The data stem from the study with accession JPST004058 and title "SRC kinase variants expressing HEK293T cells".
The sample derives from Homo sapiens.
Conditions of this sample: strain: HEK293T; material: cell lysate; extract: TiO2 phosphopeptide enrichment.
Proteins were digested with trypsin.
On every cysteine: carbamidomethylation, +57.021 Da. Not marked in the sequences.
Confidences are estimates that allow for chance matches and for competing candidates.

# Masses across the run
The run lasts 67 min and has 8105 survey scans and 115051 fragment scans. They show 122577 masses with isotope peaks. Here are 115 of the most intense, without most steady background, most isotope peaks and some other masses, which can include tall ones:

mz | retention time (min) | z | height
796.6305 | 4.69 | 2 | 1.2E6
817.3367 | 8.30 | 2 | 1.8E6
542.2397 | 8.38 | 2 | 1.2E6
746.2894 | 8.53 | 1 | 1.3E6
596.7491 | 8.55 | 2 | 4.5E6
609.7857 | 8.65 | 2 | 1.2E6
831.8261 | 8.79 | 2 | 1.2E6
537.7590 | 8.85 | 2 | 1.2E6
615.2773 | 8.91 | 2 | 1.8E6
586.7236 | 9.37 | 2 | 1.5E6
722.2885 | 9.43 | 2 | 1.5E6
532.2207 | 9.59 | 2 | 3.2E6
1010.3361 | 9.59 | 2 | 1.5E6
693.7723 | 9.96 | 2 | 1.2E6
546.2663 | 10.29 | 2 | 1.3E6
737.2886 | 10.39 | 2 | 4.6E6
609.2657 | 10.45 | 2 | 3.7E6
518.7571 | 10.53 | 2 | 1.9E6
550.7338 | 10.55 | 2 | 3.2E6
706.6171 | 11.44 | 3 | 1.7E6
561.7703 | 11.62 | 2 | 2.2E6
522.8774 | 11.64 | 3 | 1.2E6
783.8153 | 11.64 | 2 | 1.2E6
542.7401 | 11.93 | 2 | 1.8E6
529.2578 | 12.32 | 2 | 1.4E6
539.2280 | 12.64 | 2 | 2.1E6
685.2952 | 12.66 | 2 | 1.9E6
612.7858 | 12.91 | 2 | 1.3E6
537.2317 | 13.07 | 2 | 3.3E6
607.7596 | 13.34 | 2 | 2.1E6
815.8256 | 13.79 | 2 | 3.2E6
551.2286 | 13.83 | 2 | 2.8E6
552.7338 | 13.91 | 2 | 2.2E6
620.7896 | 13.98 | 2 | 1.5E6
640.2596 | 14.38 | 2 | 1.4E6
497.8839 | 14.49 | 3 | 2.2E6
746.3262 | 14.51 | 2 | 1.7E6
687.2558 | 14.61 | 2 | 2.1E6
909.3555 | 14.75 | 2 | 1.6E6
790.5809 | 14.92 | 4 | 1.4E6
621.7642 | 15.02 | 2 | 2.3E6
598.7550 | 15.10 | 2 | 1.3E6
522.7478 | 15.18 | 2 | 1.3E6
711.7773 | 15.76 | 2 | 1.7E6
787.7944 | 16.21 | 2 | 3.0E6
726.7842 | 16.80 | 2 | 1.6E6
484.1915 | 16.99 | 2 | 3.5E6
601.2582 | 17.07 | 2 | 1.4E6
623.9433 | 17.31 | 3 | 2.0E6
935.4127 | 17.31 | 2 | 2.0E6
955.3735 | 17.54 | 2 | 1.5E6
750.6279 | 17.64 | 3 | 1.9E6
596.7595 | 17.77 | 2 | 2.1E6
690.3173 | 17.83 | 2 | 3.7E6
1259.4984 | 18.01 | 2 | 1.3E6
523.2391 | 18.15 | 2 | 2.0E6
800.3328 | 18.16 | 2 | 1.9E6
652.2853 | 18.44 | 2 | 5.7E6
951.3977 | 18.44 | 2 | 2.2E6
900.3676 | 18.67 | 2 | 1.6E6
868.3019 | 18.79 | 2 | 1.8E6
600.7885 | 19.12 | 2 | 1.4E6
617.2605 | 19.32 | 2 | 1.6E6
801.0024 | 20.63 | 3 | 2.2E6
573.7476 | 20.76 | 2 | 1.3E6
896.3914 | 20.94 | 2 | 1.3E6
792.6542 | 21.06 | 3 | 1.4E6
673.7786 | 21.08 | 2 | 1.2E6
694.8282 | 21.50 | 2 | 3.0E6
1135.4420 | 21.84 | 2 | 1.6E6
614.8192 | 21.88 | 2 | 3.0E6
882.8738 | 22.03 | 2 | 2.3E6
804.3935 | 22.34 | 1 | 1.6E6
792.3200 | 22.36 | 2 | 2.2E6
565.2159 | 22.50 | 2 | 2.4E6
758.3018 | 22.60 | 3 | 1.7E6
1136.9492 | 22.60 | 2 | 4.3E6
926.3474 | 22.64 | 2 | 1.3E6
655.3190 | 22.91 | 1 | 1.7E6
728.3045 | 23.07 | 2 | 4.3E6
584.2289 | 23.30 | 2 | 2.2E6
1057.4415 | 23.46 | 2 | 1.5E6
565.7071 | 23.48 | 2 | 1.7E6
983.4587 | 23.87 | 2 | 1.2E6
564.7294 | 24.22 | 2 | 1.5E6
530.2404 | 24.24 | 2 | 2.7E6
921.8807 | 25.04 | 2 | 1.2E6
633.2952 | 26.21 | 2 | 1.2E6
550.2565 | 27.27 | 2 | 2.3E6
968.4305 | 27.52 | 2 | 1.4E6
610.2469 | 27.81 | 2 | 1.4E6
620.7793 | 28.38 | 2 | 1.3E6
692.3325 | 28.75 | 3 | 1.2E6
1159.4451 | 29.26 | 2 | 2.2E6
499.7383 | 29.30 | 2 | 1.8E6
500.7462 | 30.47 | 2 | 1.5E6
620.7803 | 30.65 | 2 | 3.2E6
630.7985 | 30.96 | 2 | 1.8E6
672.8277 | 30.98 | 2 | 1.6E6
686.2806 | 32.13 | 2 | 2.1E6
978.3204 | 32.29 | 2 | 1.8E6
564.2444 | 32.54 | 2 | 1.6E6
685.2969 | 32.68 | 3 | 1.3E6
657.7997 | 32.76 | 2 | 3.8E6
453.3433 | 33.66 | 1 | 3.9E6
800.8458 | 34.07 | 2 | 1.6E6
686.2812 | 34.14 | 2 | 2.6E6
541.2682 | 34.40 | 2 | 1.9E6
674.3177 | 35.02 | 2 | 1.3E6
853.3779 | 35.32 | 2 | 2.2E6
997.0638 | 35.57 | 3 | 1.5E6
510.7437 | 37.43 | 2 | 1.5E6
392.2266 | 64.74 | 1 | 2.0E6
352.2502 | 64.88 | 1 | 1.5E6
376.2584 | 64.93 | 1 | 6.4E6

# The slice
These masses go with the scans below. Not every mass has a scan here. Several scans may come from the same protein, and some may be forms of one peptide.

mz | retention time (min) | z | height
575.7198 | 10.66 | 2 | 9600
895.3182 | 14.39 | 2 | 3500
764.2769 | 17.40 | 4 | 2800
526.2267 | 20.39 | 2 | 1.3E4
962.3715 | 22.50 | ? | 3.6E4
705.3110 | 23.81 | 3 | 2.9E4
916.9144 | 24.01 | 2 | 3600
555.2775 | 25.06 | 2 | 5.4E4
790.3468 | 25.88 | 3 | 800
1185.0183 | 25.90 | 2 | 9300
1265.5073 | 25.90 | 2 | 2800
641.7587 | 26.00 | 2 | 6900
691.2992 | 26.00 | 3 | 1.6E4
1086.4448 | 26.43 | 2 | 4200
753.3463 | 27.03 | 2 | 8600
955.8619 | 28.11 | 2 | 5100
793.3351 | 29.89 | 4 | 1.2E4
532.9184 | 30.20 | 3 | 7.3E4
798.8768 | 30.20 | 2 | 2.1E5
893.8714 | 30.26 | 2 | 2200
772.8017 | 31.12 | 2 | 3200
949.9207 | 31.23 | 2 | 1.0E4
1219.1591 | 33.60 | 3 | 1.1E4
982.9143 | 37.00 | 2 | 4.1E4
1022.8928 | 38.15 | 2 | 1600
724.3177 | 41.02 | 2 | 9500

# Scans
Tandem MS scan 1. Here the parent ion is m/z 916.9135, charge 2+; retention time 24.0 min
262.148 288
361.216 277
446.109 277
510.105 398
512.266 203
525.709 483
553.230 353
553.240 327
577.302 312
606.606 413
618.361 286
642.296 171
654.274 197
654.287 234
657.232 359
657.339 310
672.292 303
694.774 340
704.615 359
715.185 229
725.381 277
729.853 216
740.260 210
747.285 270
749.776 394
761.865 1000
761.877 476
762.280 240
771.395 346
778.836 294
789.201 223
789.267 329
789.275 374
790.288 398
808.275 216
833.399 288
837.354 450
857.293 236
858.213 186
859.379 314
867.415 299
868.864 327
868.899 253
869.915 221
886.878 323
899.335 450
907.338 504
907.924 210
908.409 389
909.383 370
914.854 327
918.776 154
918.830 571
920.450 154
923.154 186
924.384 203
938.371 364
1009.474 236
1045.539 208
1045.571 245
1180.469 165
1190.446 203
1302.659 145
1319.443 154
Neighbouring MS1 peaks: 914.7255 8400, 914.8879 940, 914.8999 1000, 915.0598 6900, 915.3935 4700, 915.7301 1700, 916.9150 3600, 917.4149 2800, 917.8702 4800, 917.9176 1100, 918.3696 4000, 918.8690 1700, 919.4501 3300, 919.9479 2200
Candidate sequences:
1) GGSSSY(ph)GLQPSNSAVVSR, probability 30%
2) GGSSS(ph)YGLQPSNSAVVSR, probability 15%
3) GGSS(ph)SYGLQPSNSAVVSR, probability 10%
From: Serine/threonine-protein kinase SMG1 (SMG1, Q96Q15) (or a close relative), if the peptide is right
Peak identities (top candidate):
899.335  b9-H2O
908.409  prec-NH3²⁺
789.275  b8
262.148  y2
618.361  y6
361.216  y3
907.924  prec-H2O²⁺

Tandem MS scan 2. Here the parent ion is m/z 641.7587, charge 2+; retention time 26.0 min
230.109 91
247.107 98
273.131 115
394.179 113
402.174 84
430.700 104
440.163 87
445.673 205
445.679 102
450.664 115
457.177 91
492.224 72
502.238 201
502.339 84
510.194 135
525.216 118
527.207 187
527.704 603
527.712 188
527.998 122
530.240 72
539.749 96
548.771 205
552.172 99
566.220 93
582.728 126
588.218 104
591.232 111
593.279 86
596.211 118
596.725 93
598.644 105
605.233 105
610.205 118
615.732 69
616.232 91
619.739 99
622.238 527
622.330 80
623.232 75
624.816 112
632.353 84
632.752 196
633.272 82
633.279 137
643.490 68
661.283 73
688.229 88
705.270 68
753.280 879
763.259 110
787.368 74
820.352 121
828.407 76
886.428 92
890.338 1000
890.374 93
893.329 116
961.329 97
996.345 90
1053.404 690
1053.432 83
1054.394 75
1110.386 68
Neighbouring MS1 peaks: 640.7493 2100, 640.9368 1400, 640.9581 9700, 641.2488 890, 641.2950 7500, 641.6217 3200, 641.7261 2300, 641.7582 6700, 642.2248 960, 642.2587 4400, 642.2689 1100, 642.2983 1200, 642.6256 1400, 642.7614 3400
Candidate sequences:
1) TQYHMGY(ph)FR, probability 99%
From: Histone PARylation factor 1 (HPF1, Q9NWY4)
Peak identities:
890.338  y6
753.280  y5
1053.404  y7
622.238  y4
445.673  y6²⁺
502.238  a4
632.752  prec-H2O²⁺
527.712  y7²⁺+i
527.207  y7²⁺
633.279  a5
582.728  y8-NH3²⁺
591.232  y8²⁺
961.329  b7
661.283  b5
530.240  b4

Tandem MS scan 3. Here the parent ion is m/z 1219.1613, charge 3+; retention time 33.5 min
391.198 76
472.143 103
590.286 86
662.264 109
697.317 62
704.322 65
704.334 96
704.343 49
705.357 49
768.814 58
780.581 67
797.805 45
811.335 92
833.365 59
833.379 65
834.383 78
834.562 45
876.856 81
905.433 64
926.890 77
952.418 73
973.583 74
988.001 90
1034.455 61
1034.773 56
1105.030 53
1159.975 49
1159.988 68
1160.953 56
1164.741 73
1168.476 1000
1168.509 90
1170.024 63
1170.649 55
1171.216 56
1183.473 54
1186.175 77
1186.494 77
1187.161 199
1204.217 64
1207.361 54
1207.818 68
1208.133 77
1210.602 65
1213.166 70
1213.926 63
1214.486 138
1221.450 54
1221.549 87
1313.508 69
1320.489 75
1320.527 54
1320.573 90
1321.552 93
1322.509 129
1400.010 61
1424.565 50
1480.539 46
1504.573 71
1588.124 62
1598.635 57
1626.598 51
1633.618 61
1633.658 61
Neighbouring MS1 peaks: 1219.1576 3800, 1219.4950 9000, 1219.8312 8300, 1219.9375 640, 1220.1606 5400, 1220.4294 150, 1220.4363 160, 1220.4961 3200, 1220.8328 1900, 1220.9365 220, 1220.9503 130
Candidate sequences:
1) QEPEVNGGS(ph)GDAVPSGNEVSENMEEEAENQAESR, probability 90%
From: Nuclear autoantigenic sperm protein (NASP, P49321)
Peak identities:
1168.476  y21²⁺
704.334  y6
590.286  y5
876.856  y15²⁺
1186.494  prec-H3PO4³⁺
391.198  y3
1504.573  b15
1213.166  prec-H2O³⁺
833.379  y7
697.317  b6
768.814  y13²⁺
1221.450  b12
1320.527  b13
1159.975  y21-NH3²⁺

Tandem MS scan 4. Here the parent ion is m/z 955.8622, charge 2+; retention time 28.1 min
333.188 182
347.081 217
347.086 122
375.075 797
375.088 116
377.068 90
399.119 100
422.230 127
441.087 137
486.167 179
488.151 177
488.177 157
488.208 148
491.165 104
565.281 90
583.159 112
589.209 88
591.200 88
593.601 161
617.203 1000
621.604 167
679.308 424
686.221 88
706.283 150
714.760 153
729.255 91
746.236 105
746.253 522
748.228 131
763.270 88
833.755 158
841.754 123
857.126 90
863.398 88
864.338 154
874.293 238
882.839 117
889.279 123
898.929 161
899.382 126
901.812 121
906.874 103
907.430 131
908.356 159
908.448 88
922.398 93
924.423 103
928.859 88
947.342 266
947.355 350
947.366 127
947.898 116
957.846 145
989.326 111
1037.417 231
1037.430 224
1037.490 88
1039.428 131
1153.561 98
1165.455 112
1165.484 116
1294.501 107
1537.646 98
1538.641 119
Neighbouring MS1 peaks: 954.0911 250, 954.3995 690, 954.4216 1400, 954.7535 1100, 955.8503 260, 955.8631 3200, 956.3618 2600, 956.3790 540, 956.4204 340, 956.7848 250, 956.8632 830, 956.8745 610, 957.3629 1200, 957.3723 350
Candidate sequences:
1) MY(ph)IEEQDDQDGSSWK, probability 99%
From: Remodeling and spacing factor 1 (RSF1, Q96T23)
Peak identities:
617.203  b4
375.075  b2
746.253  b5
679.308  y6
947.342  prec-NH3²⁺
874.293  b6
1037.417  y9
347.081  a2
333.188  y2
1165.484  y10
989.326  b7
1294.501  y11
906.874  prec-H3PO4²⁺
922.398  y8
589.209  a4

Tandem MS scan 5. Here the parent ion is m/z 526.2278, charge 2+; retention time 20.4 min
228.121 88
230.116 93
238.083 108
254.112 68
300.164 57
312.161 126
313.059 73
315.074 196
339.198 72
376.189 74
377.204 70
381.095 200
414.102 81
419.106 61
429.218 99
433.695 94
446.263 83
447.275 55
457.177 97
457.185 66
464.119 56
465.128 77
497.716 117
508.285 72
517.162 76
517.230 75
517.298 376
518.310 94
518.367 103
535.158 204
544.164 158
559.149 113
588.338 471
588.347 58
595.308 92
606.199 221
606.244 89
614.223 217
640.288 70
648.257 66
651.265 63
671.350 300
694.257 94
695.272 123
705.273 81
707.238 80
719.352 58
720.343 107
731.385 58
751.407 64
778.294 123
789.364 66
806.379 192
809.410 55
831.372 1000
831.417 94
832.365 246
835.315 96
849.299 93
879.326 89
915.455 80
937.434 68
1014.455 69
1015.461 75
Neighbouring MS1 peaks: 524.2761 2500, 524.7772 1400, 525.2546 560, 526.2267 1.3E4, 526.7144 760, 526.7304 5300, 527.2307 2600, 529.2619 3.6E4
Candidate sequences:
1) GYY(ph)AAVEAK, probability 98%
From: Superkiller complex protein 2 (SKIC2, Q15477)
Peak identities:
831.372  y7
588.338  y6
517.298  y5
606.199  b5
535.158  b4
497.716  y8²⁺
446.263  y4
705.273  b6
517.230  prec-H2O²⁺
464.119  b3

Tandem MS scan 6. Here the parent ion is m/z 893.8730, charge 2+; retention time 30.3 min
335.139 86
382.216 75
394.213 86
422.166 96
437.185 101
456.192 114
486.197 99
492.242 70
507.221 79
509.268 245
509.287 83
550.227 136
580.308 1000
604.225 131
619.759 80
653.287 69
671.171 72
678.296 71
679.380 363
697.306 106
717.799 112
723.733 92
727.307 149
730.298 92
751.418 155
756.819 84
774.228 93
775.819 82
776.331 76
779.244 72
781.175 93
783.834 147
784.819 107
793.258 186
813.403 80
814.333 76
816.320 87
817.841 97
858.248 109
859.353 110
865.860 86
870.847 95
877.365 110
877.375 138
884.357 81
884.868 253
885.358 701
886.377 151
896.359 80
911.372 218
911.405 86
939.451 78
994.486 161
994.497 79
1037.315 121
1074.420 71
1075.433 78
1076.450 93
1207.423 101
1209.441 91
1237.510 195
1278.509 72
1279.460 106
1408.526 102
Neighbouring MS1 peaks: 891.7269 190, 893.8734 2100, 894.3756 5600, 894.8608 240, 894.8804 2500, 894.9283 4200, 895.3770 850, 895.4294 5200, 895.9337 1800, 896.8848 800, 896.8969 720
Candidate sequences:
1) GYNSQY(ph)DEAVAQFSK, probability 99%
From: Nuclear autoantigenic sperm protein (NASP, P49321)
Peak identities:
580.308  y5
885.358  prec-NH3²⁺
679.380  y6
884.868  prec-H2O²⁺
509.268  y4
1237.510  y10
793.258  b6
994.486  y9
783.834  y13²⁺
550.227  b5
1037.315  b8
717.799  y12-H2O²⁺
1207.423  b10
422.166  b4
335.139  b3
492.242  y4-NH3

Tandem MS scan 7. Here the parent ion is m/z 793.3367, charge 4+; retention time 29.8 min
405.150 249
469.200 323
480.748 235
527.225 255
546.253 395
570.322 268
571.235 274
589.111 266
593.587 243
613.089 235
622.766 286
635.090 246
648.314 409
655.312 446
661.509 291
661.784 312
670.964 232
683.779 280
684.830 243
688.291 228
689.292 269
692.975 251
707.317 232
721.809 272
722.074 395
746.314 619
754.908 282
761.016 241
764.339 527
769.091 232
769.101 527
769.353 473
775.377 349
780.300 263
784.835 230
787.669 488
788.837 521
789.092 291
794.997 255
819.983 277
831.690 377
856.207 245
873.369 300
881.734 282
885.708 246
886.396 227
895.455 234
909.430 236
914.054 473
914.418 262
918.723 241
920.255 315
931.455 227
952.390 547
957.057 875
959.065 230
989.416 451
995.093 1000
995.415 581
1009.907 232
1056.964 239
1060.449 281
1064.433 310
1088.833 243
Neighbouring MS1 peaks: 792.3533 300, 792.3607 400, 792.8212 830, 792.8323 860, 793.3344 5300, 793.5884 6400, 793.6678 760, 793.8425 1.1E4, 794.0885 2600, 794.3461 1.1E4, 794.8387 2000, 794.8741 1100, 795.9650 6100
Candidate sequences:
1) STLESEKPGS(ph)PEAAETS(ph)PPSNIIDHCEK, probability 50%
2) STLESEKPGS(ph)PEAAET(ph)SPPSNIIDHCEK, probability 15%
3) STLES(ph)EKPGS(ph)PEAAETSPPSNIIDHCEK, probability 5%
4) STLES(ph)EKPGSPEAAETS(ph)PPSNIIDHCEK, probability 5%
From: Remodeling and spacing factor 1 (RSF1, Q96T23), if the peptide is right
Peak identities (top candidate):
957.057  y25³⁺
746.314  y26⁴⁺
788.837  prec-H2O⁴⁺
914.054  y24³⁺
989.416  y17²⁺
655.312  y11²⁺
648.314  b13-H3PO4²⁺
775.377  b7
661.784  b12²⁺
789.092  prec-NH3⁴⁺
688.291  b13-H2O²⁺

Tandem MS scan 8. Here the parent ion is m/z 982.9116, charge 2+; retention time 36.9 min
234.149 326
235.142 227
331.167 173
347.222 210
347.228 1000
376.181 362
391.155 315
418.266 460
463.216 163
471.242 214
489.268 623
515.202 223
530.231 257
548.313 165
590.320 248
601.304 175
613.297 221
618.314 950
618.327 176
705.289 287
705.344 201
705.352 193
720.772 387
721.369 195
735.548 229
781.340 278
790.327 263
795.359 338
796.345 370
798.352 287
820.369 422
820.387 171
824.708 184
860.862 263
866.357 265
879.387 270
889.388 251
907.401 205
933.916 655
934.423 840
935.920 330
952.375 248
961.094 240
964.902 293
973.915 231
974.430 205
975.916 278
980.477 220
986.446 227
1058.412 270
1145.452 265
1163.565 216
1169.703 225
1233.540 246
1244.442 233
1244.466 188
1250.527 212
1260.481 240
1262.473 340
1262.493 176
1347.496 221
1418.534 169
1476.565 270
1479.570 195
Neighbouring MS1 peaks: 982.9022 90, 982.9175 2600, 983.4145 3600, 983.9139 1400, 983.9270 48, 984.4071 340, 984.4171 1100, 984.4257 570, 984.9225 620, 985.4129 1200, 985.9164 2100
Candidate sequences:
1) LDFIESDSPCS(ph)SEALSK, probability 50%
2) LDFIESDSPCSS(ph)EALSK, probability 40%
3) LDFIESDS(ph)PCSSEALSK, probability 10%
From: Eukaryotic translation initiation factor 4 gamma 3 (EIF4G3, O43432)
Peak identities (top candidate):
347.228  y3
618.314  b5
934.423  prec-H3PO4²⁺+i
933.916  prec-H3PO4²⁺
489.268  b4
418.266  y4
820.369  b7
376.181  b3
234.149  y2
1058.412  y9
1476.565  y13
1145.452  y10
889.388  b8-H2O
590.320  a5
1260.481  y11
973.915  prec-H2O²⁺
986.446  b9-H2O
1347.496  y12
907.401  b8
705.344  b6
1418.534  b12

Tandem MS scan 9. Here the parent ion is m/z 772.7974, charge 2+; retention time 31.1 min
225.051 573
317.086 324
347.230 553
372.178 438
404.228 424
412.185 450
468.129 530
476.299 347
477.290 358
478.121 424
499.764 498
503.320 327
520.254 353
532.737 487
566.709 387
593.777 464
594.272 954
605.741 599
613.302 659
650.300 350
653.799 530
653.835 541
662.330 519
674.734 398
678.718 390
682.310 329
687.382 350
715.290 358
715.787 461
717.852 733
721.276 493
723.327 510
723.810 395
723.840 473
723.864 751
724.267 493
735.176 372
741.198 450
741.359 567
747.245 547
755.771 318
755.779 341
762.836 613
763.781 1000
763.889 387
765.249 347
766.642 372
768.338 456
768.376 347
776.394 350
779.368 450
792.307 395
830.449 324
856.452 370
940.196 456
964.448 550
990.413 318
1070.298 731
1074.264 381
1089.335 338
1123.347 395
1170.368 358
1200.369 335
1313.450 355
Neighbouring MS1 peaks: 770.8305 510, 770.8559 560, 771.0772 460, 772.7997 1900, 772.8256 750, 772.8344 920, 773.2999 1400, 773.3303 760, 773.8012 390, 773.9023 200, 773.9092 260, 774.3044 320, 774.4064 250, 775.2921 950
Candidate sequences:
1) DY(ph)HSY(ph)MLQISK, probability 50%
2) DY(ph)HS(ph)YMLQISK, probability 25%
3) DYHS(ph)Y(ph)MLQISK, probability 10%
From: STAGA complex 65 subunit gamma (SUPT7L, O94864)
Peak identities (top candidate):
763.781  prec-H2O²⁺
1070.298  b7
347.230  y3
468.129  a3
593.777  y9²⁺
715.787  y10²⁺+i
478.121  b3-H2O
723.810  prec-H3PO4²⁺
715.290  y10²⁺

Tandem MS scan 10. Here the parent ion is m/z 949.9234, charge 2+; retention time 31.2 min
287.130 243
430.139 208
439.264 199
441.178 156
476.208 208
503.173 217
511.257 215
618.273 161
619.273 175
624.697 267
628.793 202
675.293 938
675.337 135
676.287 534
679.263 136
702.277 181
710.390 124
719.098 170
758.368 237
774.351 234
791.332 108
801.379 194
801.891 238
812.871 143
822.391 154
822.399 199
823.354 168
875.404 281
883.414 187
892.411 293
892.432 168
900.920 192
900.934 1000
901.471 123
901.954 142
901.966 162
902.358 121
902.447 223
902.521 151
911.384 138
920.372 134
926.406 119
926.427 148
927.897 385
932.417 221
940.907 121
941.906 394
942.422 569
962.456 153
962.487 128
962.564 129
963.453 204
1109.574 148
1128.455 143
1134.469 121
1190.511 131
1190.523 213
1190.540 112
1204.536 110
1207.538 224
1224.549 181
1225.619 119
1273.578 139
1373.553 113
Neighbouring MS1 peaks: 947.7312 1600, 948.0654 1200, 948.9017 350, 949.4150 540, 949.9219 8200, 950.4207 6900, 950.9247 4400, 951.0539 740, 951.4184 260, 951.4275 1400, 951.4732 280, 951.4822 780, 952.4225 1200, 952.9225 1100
Candidate sequences:
1) QASQLS(ph)LESTVGPCGER, probability 98%
From: Regulating synaptic membrane exocytosis protein 4 (RIMS4, Q9H426)
Peak identities:
900.934  prec-H3PO4²⁺
675.293  y6
875.404  y8
287.130  b3
774.351  y7
1207.538  b11-NH3
511.257  b5-NH3
801.379  y15-H3PO4²⁺
1224.549  b11
618.273  y5
1273.578  y12-H3PO4
920.372  b8-NH3
710.390  b7-H3PO4
940.907  prec-H2O²⁺
791.332  b7-NH3

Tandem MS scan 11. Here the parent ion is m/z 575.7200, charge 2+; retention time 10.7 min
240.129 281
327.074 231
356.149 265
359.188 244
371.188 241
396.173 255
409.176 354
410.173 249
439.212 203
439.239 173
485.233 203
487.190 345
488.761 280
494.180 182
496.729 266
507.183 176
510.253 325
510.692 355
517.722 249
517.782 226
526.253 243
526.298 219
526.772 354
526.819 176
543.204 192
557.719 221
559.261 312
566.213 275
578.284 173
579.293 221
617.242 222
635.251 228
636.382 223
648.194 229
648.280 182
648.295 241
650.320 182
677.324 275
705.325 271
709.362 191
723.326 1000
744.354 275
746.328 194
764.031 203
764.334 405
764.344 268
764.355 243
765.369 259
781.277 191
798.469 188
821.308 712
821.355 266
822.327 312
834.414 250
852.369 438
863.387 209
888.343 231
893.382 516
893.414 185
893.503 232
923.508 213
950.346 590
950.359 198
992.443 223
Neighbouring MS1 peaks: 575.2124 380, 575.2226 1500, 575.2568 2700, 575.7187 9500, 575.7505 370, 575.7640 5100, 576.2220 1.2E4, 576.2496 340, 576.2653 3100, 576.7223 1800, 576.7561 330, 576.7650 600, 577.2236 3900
Candidate sequences:
1) EAEGS(ph)SAEYK, probability 70%
2) EAEGSS(ph)AEYK, probability 20%
From: Nuclear autoantigenic sperm protein (NASP, P49321)
Peak identities (top candidate):
723.326  y7-H3PO4
821.308  y7
950.346  y8
852.369  y8-H3PO4
510.253  y4
439.212  y3
543.204  b6-H3PO4

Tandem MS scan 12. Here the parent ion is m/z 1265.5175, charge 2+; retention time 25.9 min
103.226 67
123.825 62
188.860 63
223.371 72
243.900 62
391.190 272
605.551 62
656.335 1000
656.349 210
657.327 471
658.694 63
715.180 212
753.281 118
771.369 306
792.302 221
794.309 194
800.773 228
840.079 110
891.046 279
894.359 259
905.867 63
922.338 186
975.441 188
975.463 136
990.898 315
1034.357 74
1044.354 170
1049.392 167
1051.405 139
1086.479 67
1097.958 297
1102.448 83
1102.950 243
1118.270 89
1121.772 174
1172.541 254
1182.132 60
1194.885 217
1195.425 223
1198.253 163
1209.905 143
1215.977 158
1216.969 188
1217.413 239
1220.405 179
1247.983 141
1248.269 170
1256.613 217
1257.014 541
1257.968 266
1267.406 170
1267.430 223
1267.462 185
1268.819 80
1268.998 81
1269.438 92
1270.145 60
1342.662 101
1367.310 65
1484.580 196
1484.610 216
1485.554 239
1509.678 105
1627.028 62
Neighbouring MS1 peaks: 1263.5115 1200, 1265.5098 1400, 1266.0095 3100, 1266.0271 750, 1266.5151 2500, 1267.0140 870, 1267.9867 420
Candidate sequences:
1) NYAGEEEEEGSGSSEGFDPPATDR, probability 90%
From: Y-box-binding protein 3 (YBX3, P16989)
Peak identities:
656.335  y6
1257.014  prec-NH3²⁺
771.369  y7
391.190  y3
1195.425  b11
922.338  b8
1051.405  b9
975.463  y9
1034.357  b9-NH3
1086.479  y10-H2O

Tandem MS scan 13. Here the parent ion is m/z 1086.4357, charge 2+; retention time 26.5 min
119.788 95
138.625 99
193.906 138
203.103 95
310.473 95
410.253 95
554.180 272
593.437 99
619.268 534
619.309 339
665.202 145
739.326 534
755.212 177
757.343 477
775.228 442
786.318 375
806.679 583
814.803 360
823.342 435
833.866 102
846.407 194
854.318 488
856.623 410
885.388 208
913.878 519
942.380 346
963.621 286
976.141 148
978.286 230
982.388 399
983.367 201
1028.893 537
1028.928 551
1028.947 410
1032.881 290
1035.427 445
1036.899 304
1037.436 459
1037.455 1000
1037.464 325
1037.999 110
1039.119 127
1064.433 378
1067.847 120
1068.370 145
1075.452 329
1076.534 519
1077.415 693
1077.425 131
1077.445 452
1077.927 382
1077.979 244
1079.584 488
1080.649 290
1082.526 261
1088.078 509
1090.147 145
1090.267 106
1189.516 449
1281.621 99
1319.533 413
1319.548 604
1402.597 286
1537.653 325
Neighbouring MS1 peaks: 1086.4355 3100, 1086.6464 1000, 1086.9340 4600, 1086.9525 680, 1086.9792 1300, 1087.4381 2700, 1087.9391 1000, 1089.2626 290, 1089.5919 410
Candidate sequences:
1) T(ph)EDESLVENNDNIDEEAR, probability 70%
2) TEDES(ph)LVENNDNIDEEAR, probability 20%
From: Nuclear autoantigenic sperm protein (NASP, P49321)
Peak identities (top candidate):
1037.455  prec-H3PO4²⁺
619.268  y5
854.318  b7
757.343  y13-NH3²⁺
1189.516  y10
1077.927  prec-NH3²⁺
1075.452  y9
885.388  b8-H3PO4
983.367  b8
846.407  y7
1077.425  prec-H2O²⁺

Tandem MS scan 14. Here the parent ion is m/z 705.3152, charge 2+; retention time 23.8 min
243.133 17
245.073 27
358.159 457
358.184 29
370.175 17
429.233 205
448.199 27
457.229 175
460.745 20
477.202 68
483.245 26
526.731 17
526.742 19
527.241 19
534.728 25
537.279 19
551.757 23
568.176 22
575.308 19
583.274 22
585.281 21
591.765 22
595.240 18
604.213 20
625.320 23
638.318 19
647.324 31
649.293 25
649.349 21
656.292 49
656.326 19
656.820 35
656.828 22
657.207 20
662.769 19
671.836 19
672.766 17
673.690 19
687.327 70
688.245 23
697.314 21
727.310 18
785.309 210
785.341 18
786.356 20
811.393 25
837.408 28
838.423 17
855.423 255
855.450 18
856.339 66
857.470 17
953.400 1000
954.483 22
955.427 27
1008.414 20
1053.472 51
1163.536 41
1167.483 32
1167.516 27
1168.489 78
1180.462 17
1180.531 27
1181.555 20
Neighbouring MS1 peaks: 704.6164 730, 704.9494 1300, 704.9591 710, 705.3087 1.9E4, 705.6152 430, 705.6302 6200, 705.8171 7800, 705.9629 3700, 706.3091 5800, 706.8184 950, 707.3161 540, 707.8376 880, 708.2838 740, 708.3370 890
Candidate sequences:
1) IEDVPAPSTS(ph)ADK, probability 45%
2) IEDVPAPS(ph)TSADK, probability 35%
3) IEDVPAPST(ph)SADK, probability 15%
From: Nuclear autoantigenic sperm protein (NASP, P49321)
Peak identities (top candidate):
953.400  y9
358.159  b3
855.423  y9-H3PO4
785.309  y7
429.233  a4
457.229  b4
687.327  y7-H3PO4
477.202  y9²⁺
856.339  y8
1167.483  y11
625.320  b6
688.245  y6
954.483  y10-H3PO4
656.828  prec-H3PO4²⁺+i
526.742  y10²⁺
527.241  y10²⁺+i
656.326  prec-H3PO4²⁺
243.133  b2

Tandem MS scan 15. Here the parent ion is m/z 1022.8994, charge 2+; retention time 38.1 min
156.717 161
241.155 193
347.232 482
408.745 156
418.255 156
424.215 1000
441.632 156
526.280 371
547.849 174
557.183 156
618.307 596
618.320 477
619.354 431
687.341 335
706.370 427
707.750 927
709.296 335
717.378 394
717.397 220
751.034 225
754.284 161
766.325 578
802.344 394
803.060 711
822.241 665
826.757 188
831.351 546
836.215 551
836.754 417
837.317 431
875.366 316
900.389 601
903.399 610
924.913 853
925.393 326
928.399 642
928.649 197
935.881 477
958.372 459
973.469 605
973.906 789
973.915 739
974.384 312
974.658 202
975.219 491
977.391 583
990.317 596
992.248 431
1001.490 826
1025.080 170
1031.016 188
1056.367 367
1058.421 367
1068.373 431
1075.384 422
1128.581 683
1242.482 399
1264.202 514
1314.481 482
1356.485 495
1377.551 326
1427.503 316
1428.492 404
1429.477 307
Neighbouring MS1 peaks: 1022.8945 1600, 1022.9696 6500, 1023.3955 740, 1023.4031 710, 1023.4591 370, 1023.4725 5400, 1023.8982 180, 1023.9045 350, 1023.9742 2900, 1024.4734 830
Candidate sequences:
1) LDFIESDS(ph)PCSS(ph)EALSK, probability 35%
2) LDFIESDS(ph)PCSSEALS(ph)K, probability 25%
3) LDFIESDS(ph)PCS(ph)SEALSK, probability 15%
4) LDFIES(ph)DSPCSS(ph)EALSK, probability 5%
From: Eukaryotic translation initiation factor 4 gamma 3 (EIF4G3, O43432), if the peptide is right
Peak identities (top candidate):
973.906  prec-H3PO4²⁺
618.307  b5
347.232  y3
1242.482  y11-H3PO4
1058.421  y9
687.341  b6-H2O
1427.503  y12

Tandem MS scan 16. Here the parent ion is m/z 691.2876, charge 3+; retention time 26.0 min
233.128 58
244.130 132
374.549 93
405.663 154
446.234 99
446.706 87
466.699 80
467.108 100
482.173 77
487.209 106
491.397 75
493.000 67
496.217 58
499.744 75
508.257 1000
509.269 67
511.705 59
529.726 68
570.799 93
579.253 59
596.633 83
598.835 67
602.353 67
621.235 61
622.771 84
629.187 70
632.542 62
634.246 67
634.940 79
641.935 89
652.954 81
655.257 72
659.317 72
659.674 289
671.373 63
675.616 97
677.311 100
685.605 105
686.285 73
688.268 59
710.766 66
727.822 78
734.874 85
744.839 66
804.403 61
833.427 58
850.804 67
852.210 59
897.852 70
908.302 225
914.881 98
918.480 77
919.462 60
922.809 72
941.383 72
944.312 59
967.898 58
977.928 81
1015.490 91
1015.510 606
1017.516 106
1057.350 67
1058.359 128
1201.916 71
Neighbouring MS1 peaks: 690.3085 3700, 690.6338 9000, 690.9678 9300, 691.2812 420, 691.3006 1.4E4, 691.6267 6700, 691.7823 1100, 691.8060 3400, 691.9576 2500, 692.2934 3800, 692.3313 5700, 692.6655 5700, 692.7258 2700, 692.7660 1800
Candidate sequences:
1) ENDKT(ph)EEMPNDSVLENK, probability 90%
From: Nuclear autoantigenic sperm protein (NASP, P49321)
Peak identities:
508.257  y9²⁺
1015.510  y9
908.302  b7-H2O
244.130  y2-NH3
487.209  b4
685.605  prec-NH3³⁺
914.881  y15²⁺
499.744  y9-NH3²⁺
897.852  b15-NH3²⁺
1057.350  b8
602.353  y5
671.373  y6-H2O
804.403  y7

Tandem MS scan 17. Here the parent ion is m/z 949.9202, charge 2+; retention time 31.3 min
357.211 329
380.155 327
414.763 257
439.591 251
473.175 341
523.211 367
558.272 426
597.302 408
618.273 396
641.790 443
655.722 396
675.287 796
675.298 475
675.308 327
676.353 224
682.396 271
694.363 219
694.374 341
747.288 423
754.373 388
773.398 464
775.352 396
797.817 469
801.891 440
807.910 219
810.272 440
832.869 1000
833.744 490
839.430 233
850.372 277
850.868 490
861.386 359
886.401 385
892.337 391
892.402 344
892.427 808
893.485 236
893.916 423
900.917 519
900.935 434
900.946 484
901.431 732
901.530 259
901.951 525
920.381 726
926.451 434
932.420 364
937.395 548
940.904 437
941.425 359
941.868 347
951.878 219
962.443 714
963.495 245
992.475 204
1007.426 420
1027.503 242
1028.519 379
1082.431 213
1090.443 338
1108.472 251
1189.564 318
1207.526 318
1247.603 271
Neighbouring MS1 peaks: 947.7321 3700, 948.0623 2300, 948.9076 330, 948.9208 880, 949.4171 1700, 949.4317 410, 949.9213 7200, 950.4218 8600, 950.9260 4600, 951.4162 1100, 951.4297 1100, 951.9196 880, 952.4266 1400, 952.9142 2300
Candidate sequences:
1) QASQLS(ph)LESTVGPCGER, probability 75%
2) QAS(ph)QLSLESTVGPCGER, probability 15%
From: Regulating synaptic membrane exocytosis protein 4 (RIMS4, Q9H426)
Peak identities (top candidate):
675.287  y6
901.431  prec-H3PO4²⁺+i
920.381  b8-NH3
962.443  y9
937.395  b8
850.868  y15²⁺+i
940.904  prec-H2O²⁺
900.935  prec-H3PO4²⁺
926.451  b9-H3PO4
1007.426  b9-NH3
597.302  b6-H3PO4
618.273  y5
1207.526  b11-NH3
850.372  y15²⁺
1108.472  b10-NH3
1027.503  b10-H3PO4
839.430  b8-H3PO4

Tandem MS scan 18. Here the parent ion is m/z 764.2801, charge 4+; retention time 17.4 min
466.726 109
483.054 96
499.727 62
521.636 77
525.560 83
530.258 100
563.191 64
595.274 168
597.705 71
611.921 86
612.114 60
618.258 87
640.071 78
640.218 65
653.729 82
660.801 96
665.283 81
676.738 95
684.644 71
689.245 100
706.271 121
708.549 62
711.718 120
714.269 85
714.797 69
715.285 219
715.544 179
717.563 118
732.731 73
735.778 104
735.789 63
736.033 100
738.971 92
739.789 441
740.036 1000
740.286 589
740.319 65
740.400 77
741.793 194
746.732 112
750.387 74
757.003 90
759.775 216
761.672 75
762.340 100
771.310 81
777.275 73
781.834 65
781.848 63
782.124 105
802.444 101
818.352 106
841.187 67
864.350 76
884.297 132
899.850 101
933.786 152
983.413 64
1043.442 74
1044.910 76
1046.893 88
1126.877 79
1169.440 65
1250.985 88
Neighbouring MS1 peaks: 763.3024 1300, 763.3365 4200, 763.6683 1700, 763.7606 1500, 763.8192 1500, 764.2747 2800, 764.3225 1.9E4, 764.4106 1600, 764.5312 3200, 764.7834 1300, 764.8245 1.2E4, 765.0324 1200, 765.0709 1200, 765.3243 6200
Candidate sequences: no confident match

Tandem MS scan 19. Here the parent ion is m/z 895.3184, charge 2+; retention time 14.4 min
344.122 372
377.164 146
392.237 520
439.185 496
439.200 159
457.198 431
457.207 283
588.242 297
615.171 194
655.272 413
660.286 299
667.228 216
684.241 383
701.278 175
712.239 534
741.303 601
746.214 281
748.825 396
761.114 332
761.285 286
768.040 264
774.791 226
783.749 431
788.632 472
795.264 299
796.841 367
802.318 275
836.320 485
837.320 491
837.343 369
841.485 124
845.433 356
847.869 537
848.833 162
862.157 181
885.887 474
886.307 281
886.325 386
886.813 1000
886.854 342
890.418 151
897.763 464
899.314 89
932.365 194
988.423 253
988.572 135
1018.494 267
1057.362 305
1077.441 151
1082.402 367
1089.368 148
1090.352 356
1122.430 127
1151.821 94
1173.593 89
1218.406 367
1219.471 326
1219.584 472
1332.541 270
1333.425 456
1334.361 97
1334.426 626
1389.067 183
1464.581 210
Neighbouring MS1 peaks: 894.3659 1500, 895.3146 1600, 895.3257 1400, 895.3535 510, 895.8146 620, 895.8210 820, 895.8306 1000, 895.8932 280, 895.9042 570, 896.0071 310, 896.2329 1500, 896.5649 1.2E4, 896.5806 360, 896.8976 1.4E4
Candidate sequences:
1) NDNIDETEGS(ph)EEDDK, probability 95%
From: a variant or close relative of Nuclear autoantigenic sperm protein (NASP, P49321)
Peak identities:
886.813  prec-NH3²⁺
1334.426  y11+i
1333.425  y11
684.241  b6-NH3
344.122  b3
1218.406  y10
761.285  y7-H3PO4
457.207  b4
886.307  prec-H2O²⁺
802.318  b7
667.228  y11²⁺
701.278  b6
439.200  b4-H2O
1089.368  y9
377.164  y3

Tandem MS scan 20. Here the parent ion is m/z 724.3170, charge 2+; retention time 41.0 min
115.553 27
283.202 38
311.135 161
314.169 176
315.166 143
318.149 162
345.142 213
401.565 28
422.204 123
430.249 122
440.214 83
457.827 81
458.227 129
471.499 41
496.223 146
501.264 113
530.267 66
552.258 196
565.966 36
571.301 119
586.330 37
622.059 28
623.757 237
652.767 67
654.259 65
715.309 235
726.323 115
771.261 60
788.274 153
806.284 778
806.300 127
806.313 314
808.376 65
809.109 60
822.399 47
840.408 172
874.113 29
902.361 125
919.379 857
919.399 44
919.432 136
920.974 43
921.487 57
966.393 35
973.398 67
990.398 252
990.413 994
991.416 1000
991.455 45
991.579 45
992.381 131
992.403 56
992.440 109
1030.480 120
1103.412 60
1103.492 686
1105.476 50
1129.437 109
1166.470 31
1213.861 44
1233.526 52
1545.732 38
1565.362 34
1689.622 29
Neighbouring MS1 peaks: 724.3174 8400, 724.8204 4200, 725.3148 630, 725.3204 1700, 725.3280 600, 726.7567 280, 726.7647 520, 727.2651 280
Candidate sequences:
1) SGAELALDY(ph)LCR, probability 90%
From: Protein cholesin (CHLSN, Q9BRJ6)
Peak identities:
991.416  y7+i
990.413  y7
919.379  y6
806.284  y5
1103.492  y8
715.309  prec-H2O²⁺
345.142  b4
552.258  y8²⁺
788.274  y5-H2O
458.227  b5
902.361  y6-NH3
440.214  b5-H2O
973.398  y7-NH3

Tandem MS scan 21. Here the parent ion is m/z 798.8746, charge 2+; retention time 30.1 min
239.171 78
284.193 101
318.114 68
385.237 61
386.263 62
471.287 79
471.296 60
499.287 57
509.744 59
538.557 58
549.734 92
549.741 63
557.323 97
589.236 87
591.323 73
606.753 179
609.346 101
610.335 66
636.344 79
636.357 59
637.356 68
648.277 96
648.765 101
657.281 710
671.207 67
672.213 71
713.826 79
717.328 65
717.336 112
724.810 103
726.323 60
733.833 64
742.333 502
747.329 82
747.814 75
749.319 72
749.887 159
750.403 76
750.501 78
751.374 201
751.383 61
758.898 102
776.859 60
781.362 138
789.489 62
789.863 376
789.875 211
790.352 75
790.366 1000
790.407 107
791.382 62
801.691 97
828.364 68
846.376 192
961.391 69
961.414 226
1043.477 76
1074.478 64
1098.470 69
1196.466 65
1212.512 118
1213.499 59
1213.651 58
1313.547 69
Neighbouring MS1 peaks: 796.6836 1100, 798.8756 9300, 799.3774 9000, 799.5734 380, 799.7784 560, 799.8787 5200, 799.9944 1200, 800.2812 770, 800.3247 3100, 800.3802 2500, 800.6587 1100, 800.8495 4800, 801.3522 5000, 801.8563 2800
Candidate sequences:
1) IGITNHDEY(ph)SLVR, probability 99%
From: Talin-1 (TLN1, Q9Y490)
Peak identities:
790.366  prec-NH3²⁺
657.281  y10²⁺
742.333  y12²⁺
961.414  y7
789.875  prec-H2O²⁺
751.374  b7
846.376  y6
606.753  y9²⁺
749.887  prec-H3PO4²⁺
1212.512  y9
717.336  y5
284.193  b3
648.765  y10-NH3²⁺
648.277  y10-H2O²⁺
549.734  y8²⁺
636.344  b6
713.826  y11²⁺
1098.470  y8
1313.547  y10
828.364  y6-H2O
733.833  y12-NH3²⁺
385.237  b4
471.296  a5
499.287  b5

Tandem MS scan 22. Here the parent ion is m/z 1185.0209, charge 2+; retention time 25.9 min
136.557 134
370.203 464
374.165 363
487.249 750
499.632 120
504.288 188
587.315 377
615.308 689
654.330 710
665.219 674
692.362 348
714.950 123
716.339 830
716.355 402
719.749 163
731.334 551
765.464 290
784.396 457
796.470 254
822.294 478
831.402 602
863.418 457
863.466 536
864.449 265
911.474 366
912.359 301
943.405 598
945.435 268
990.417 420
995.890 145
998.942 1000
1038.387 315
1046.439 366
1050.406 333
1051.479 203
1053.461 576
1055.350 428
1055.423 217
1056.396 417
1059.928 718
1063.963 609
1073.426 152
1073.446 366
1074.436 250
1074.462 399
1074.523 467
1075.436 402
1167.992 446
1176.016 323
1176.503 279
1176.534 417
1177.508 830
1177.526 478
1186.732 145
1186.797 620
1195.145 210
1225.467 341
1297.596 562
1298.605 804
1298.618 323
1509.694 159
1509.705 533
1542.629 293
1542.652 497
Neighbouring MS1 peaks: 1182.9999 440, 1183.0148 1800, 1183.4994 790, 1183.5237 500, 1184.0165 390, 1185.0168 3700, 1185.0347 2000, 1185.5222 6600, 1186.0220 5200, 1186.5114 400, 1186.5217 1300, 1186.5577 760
Candidate sequences:
1) SSAQLQTNY(ph)PSSDNSLYTNAK, probability 85%
From: Isoform 2 of Protein max (MAX, P61244-2) (or a close relative)
Peak identities:
487.249  b5
615.308  b6
1053.461  y18-H2O²⁺
1056.396  b9-NH3
716.355  b7
587.315  a6
374.165  b4
692.362  y6-NH3
1176.016  prec-H2O²⁺
1176.503  prec-NH3²⁺
1055.423  b9-H2O
1073.426  b9

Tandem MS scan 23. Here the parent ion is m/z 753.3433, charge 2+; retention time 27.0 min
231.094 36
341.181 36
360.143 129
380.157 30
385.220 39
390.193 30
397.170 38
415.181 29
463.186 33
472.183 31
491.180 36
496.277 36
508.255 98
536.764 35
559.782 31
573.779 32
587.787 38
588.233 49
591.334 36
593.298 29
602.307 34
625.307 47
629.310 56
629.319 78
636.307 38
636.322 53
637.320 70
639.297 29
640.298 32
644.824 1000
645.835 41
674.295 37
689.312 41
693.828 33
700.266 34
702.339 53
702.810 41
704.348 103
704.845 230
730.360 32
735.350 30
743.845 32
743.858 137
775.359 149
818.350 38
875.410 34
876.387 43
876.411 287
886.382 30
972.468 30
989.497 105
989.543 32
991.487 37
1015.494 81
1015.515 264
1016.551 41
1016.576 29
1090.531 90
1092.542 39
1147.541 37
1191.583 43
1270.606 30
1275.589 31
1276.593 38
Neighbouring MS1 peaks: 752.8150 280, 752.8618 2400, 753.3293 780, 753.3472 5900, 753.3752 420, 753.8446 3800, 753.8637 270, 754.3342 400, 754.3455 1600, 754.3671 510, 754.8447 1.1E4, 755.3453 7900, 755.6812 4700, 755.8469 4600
Compared with scan 16, this peptide measures about 566.17 Da lighter. The peaks in common include that scan's y9 and y9²⁺. Shifted by that mass: scan 16's b8 to 491.180 (b4 here).
Candidate sequences:
1) TEEMPNDSVLENK, probability 99%
From: Nuclear autoantigenic sperm protein (NASP, P49321)
Peak identities:
1015.515  y9
360.143  b3
508.255  y9²⁺
588.233  b5
702.810  y12²⁺
1276.593  y11+i
491.180  b4
231.094  b2
463.186  a4
693.828  y12-H2O²⁺
573.779  y10²⁺
1275.589  y11
390.193  y3
Further peaks fit a co-eluting peptide: TDPTTLTDEEINR, charge 2, m/z 752.86; its peaks: b4 415.181, b6 629.310, b7 730.360, y6 775.359, y7 876.411, y9 1090.531, y10 1191.583

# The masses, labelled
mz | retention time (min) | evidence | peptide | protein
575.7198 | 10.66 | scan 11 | EAEGS(ph)SAEYK (site uncertain) | NASP
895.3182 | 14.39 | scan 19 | NDNIDETEGS(ph)EEDDK | a variant or close relative of NASP
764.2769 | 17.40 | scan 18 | unknown | -
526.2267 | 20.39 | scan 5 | GYY(ph)AAVEAK | SKIC2
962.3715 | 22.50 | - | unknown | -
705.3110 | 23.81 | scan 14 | IEDVPAPSTS(ph)ADK (site uncertain) | NASP
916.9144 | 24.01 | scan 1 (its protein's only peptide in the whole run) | GGSSSY(ph)GLQPSNSAVVSR (only a guess) | SMG1 (or a close relative), if the peptide is right (rests on one peptide)
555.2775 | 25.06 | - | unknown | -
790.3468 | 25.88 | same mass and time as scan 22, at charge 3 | SSAQLQTNY(ph)PSSDNSLYTNAK | MAX (or a close relative)
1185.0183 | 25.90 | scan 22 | SSAQLQTNY(ph)PSSDNSLYTNAK | MAX (or a close relative)
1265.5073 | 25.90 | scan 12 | NYAGEEEEEGSGSSEGFDPPATDR | YBX3
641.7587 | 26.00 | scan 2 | TQYHMGY(ph)FR | HPF1
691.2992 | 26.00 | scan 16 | ENDKT(ph)EEMPNDSVLENK | NASP
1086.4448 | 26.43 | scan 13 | T(ph)EDESLVENNDNIDEEAR (site uncertain) | NASP
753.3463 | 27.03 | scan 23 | TEEMPNDSVLENK | NASP
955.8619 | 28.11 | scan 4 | MY(ph)IEEQDDQDGSSWK | RSF1
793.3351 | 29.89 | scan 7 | STLESEKPGS(ph)PEAAETS(ph)PPSNIIDHCEK (uncertain) | RSF1, if the peptide is right
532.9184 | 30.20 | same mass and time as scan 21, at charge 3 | IGITNHDEY(ph)SLVR | TLN1
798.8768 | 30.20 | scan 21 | IGITNHDEY(ph)SLVR | TLN1
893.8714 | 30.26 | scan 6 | GYNSQY(ph)DEAVAQFSK | NASP
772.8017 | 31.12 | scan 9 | DY(ph)HSY(ph)MLQISK (site uncertain) | SUPT7L
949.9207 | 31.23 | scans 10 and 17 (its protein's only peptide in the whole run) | QASQLS(ph)LESTVGPCGER | RIMS4 (rests on one peptide)
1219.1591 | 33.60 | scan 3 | QEPEVNGGS(ph)GDAVPSGNEVSENMEEEAENQAESR | NASP
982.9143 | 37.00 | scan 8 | LDFIESDSPCS(ph)SEALSK (site uncertain) | EIF4G3
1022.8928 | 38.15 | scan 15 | LDFIESDS(ph)PCSS(ph)EALSK (only a guess) | EIF4G3, if the peptide is right
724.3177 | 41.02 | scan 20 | SGAELALDY(ph)LCR | CHLSN

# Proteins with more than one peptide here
- Scans 3, 6, 11, 13, 14, 16, 19 and 23: 8 peptides of Nuclear autoantigenic sperm protein (NASP, P49321) or of its close relatives.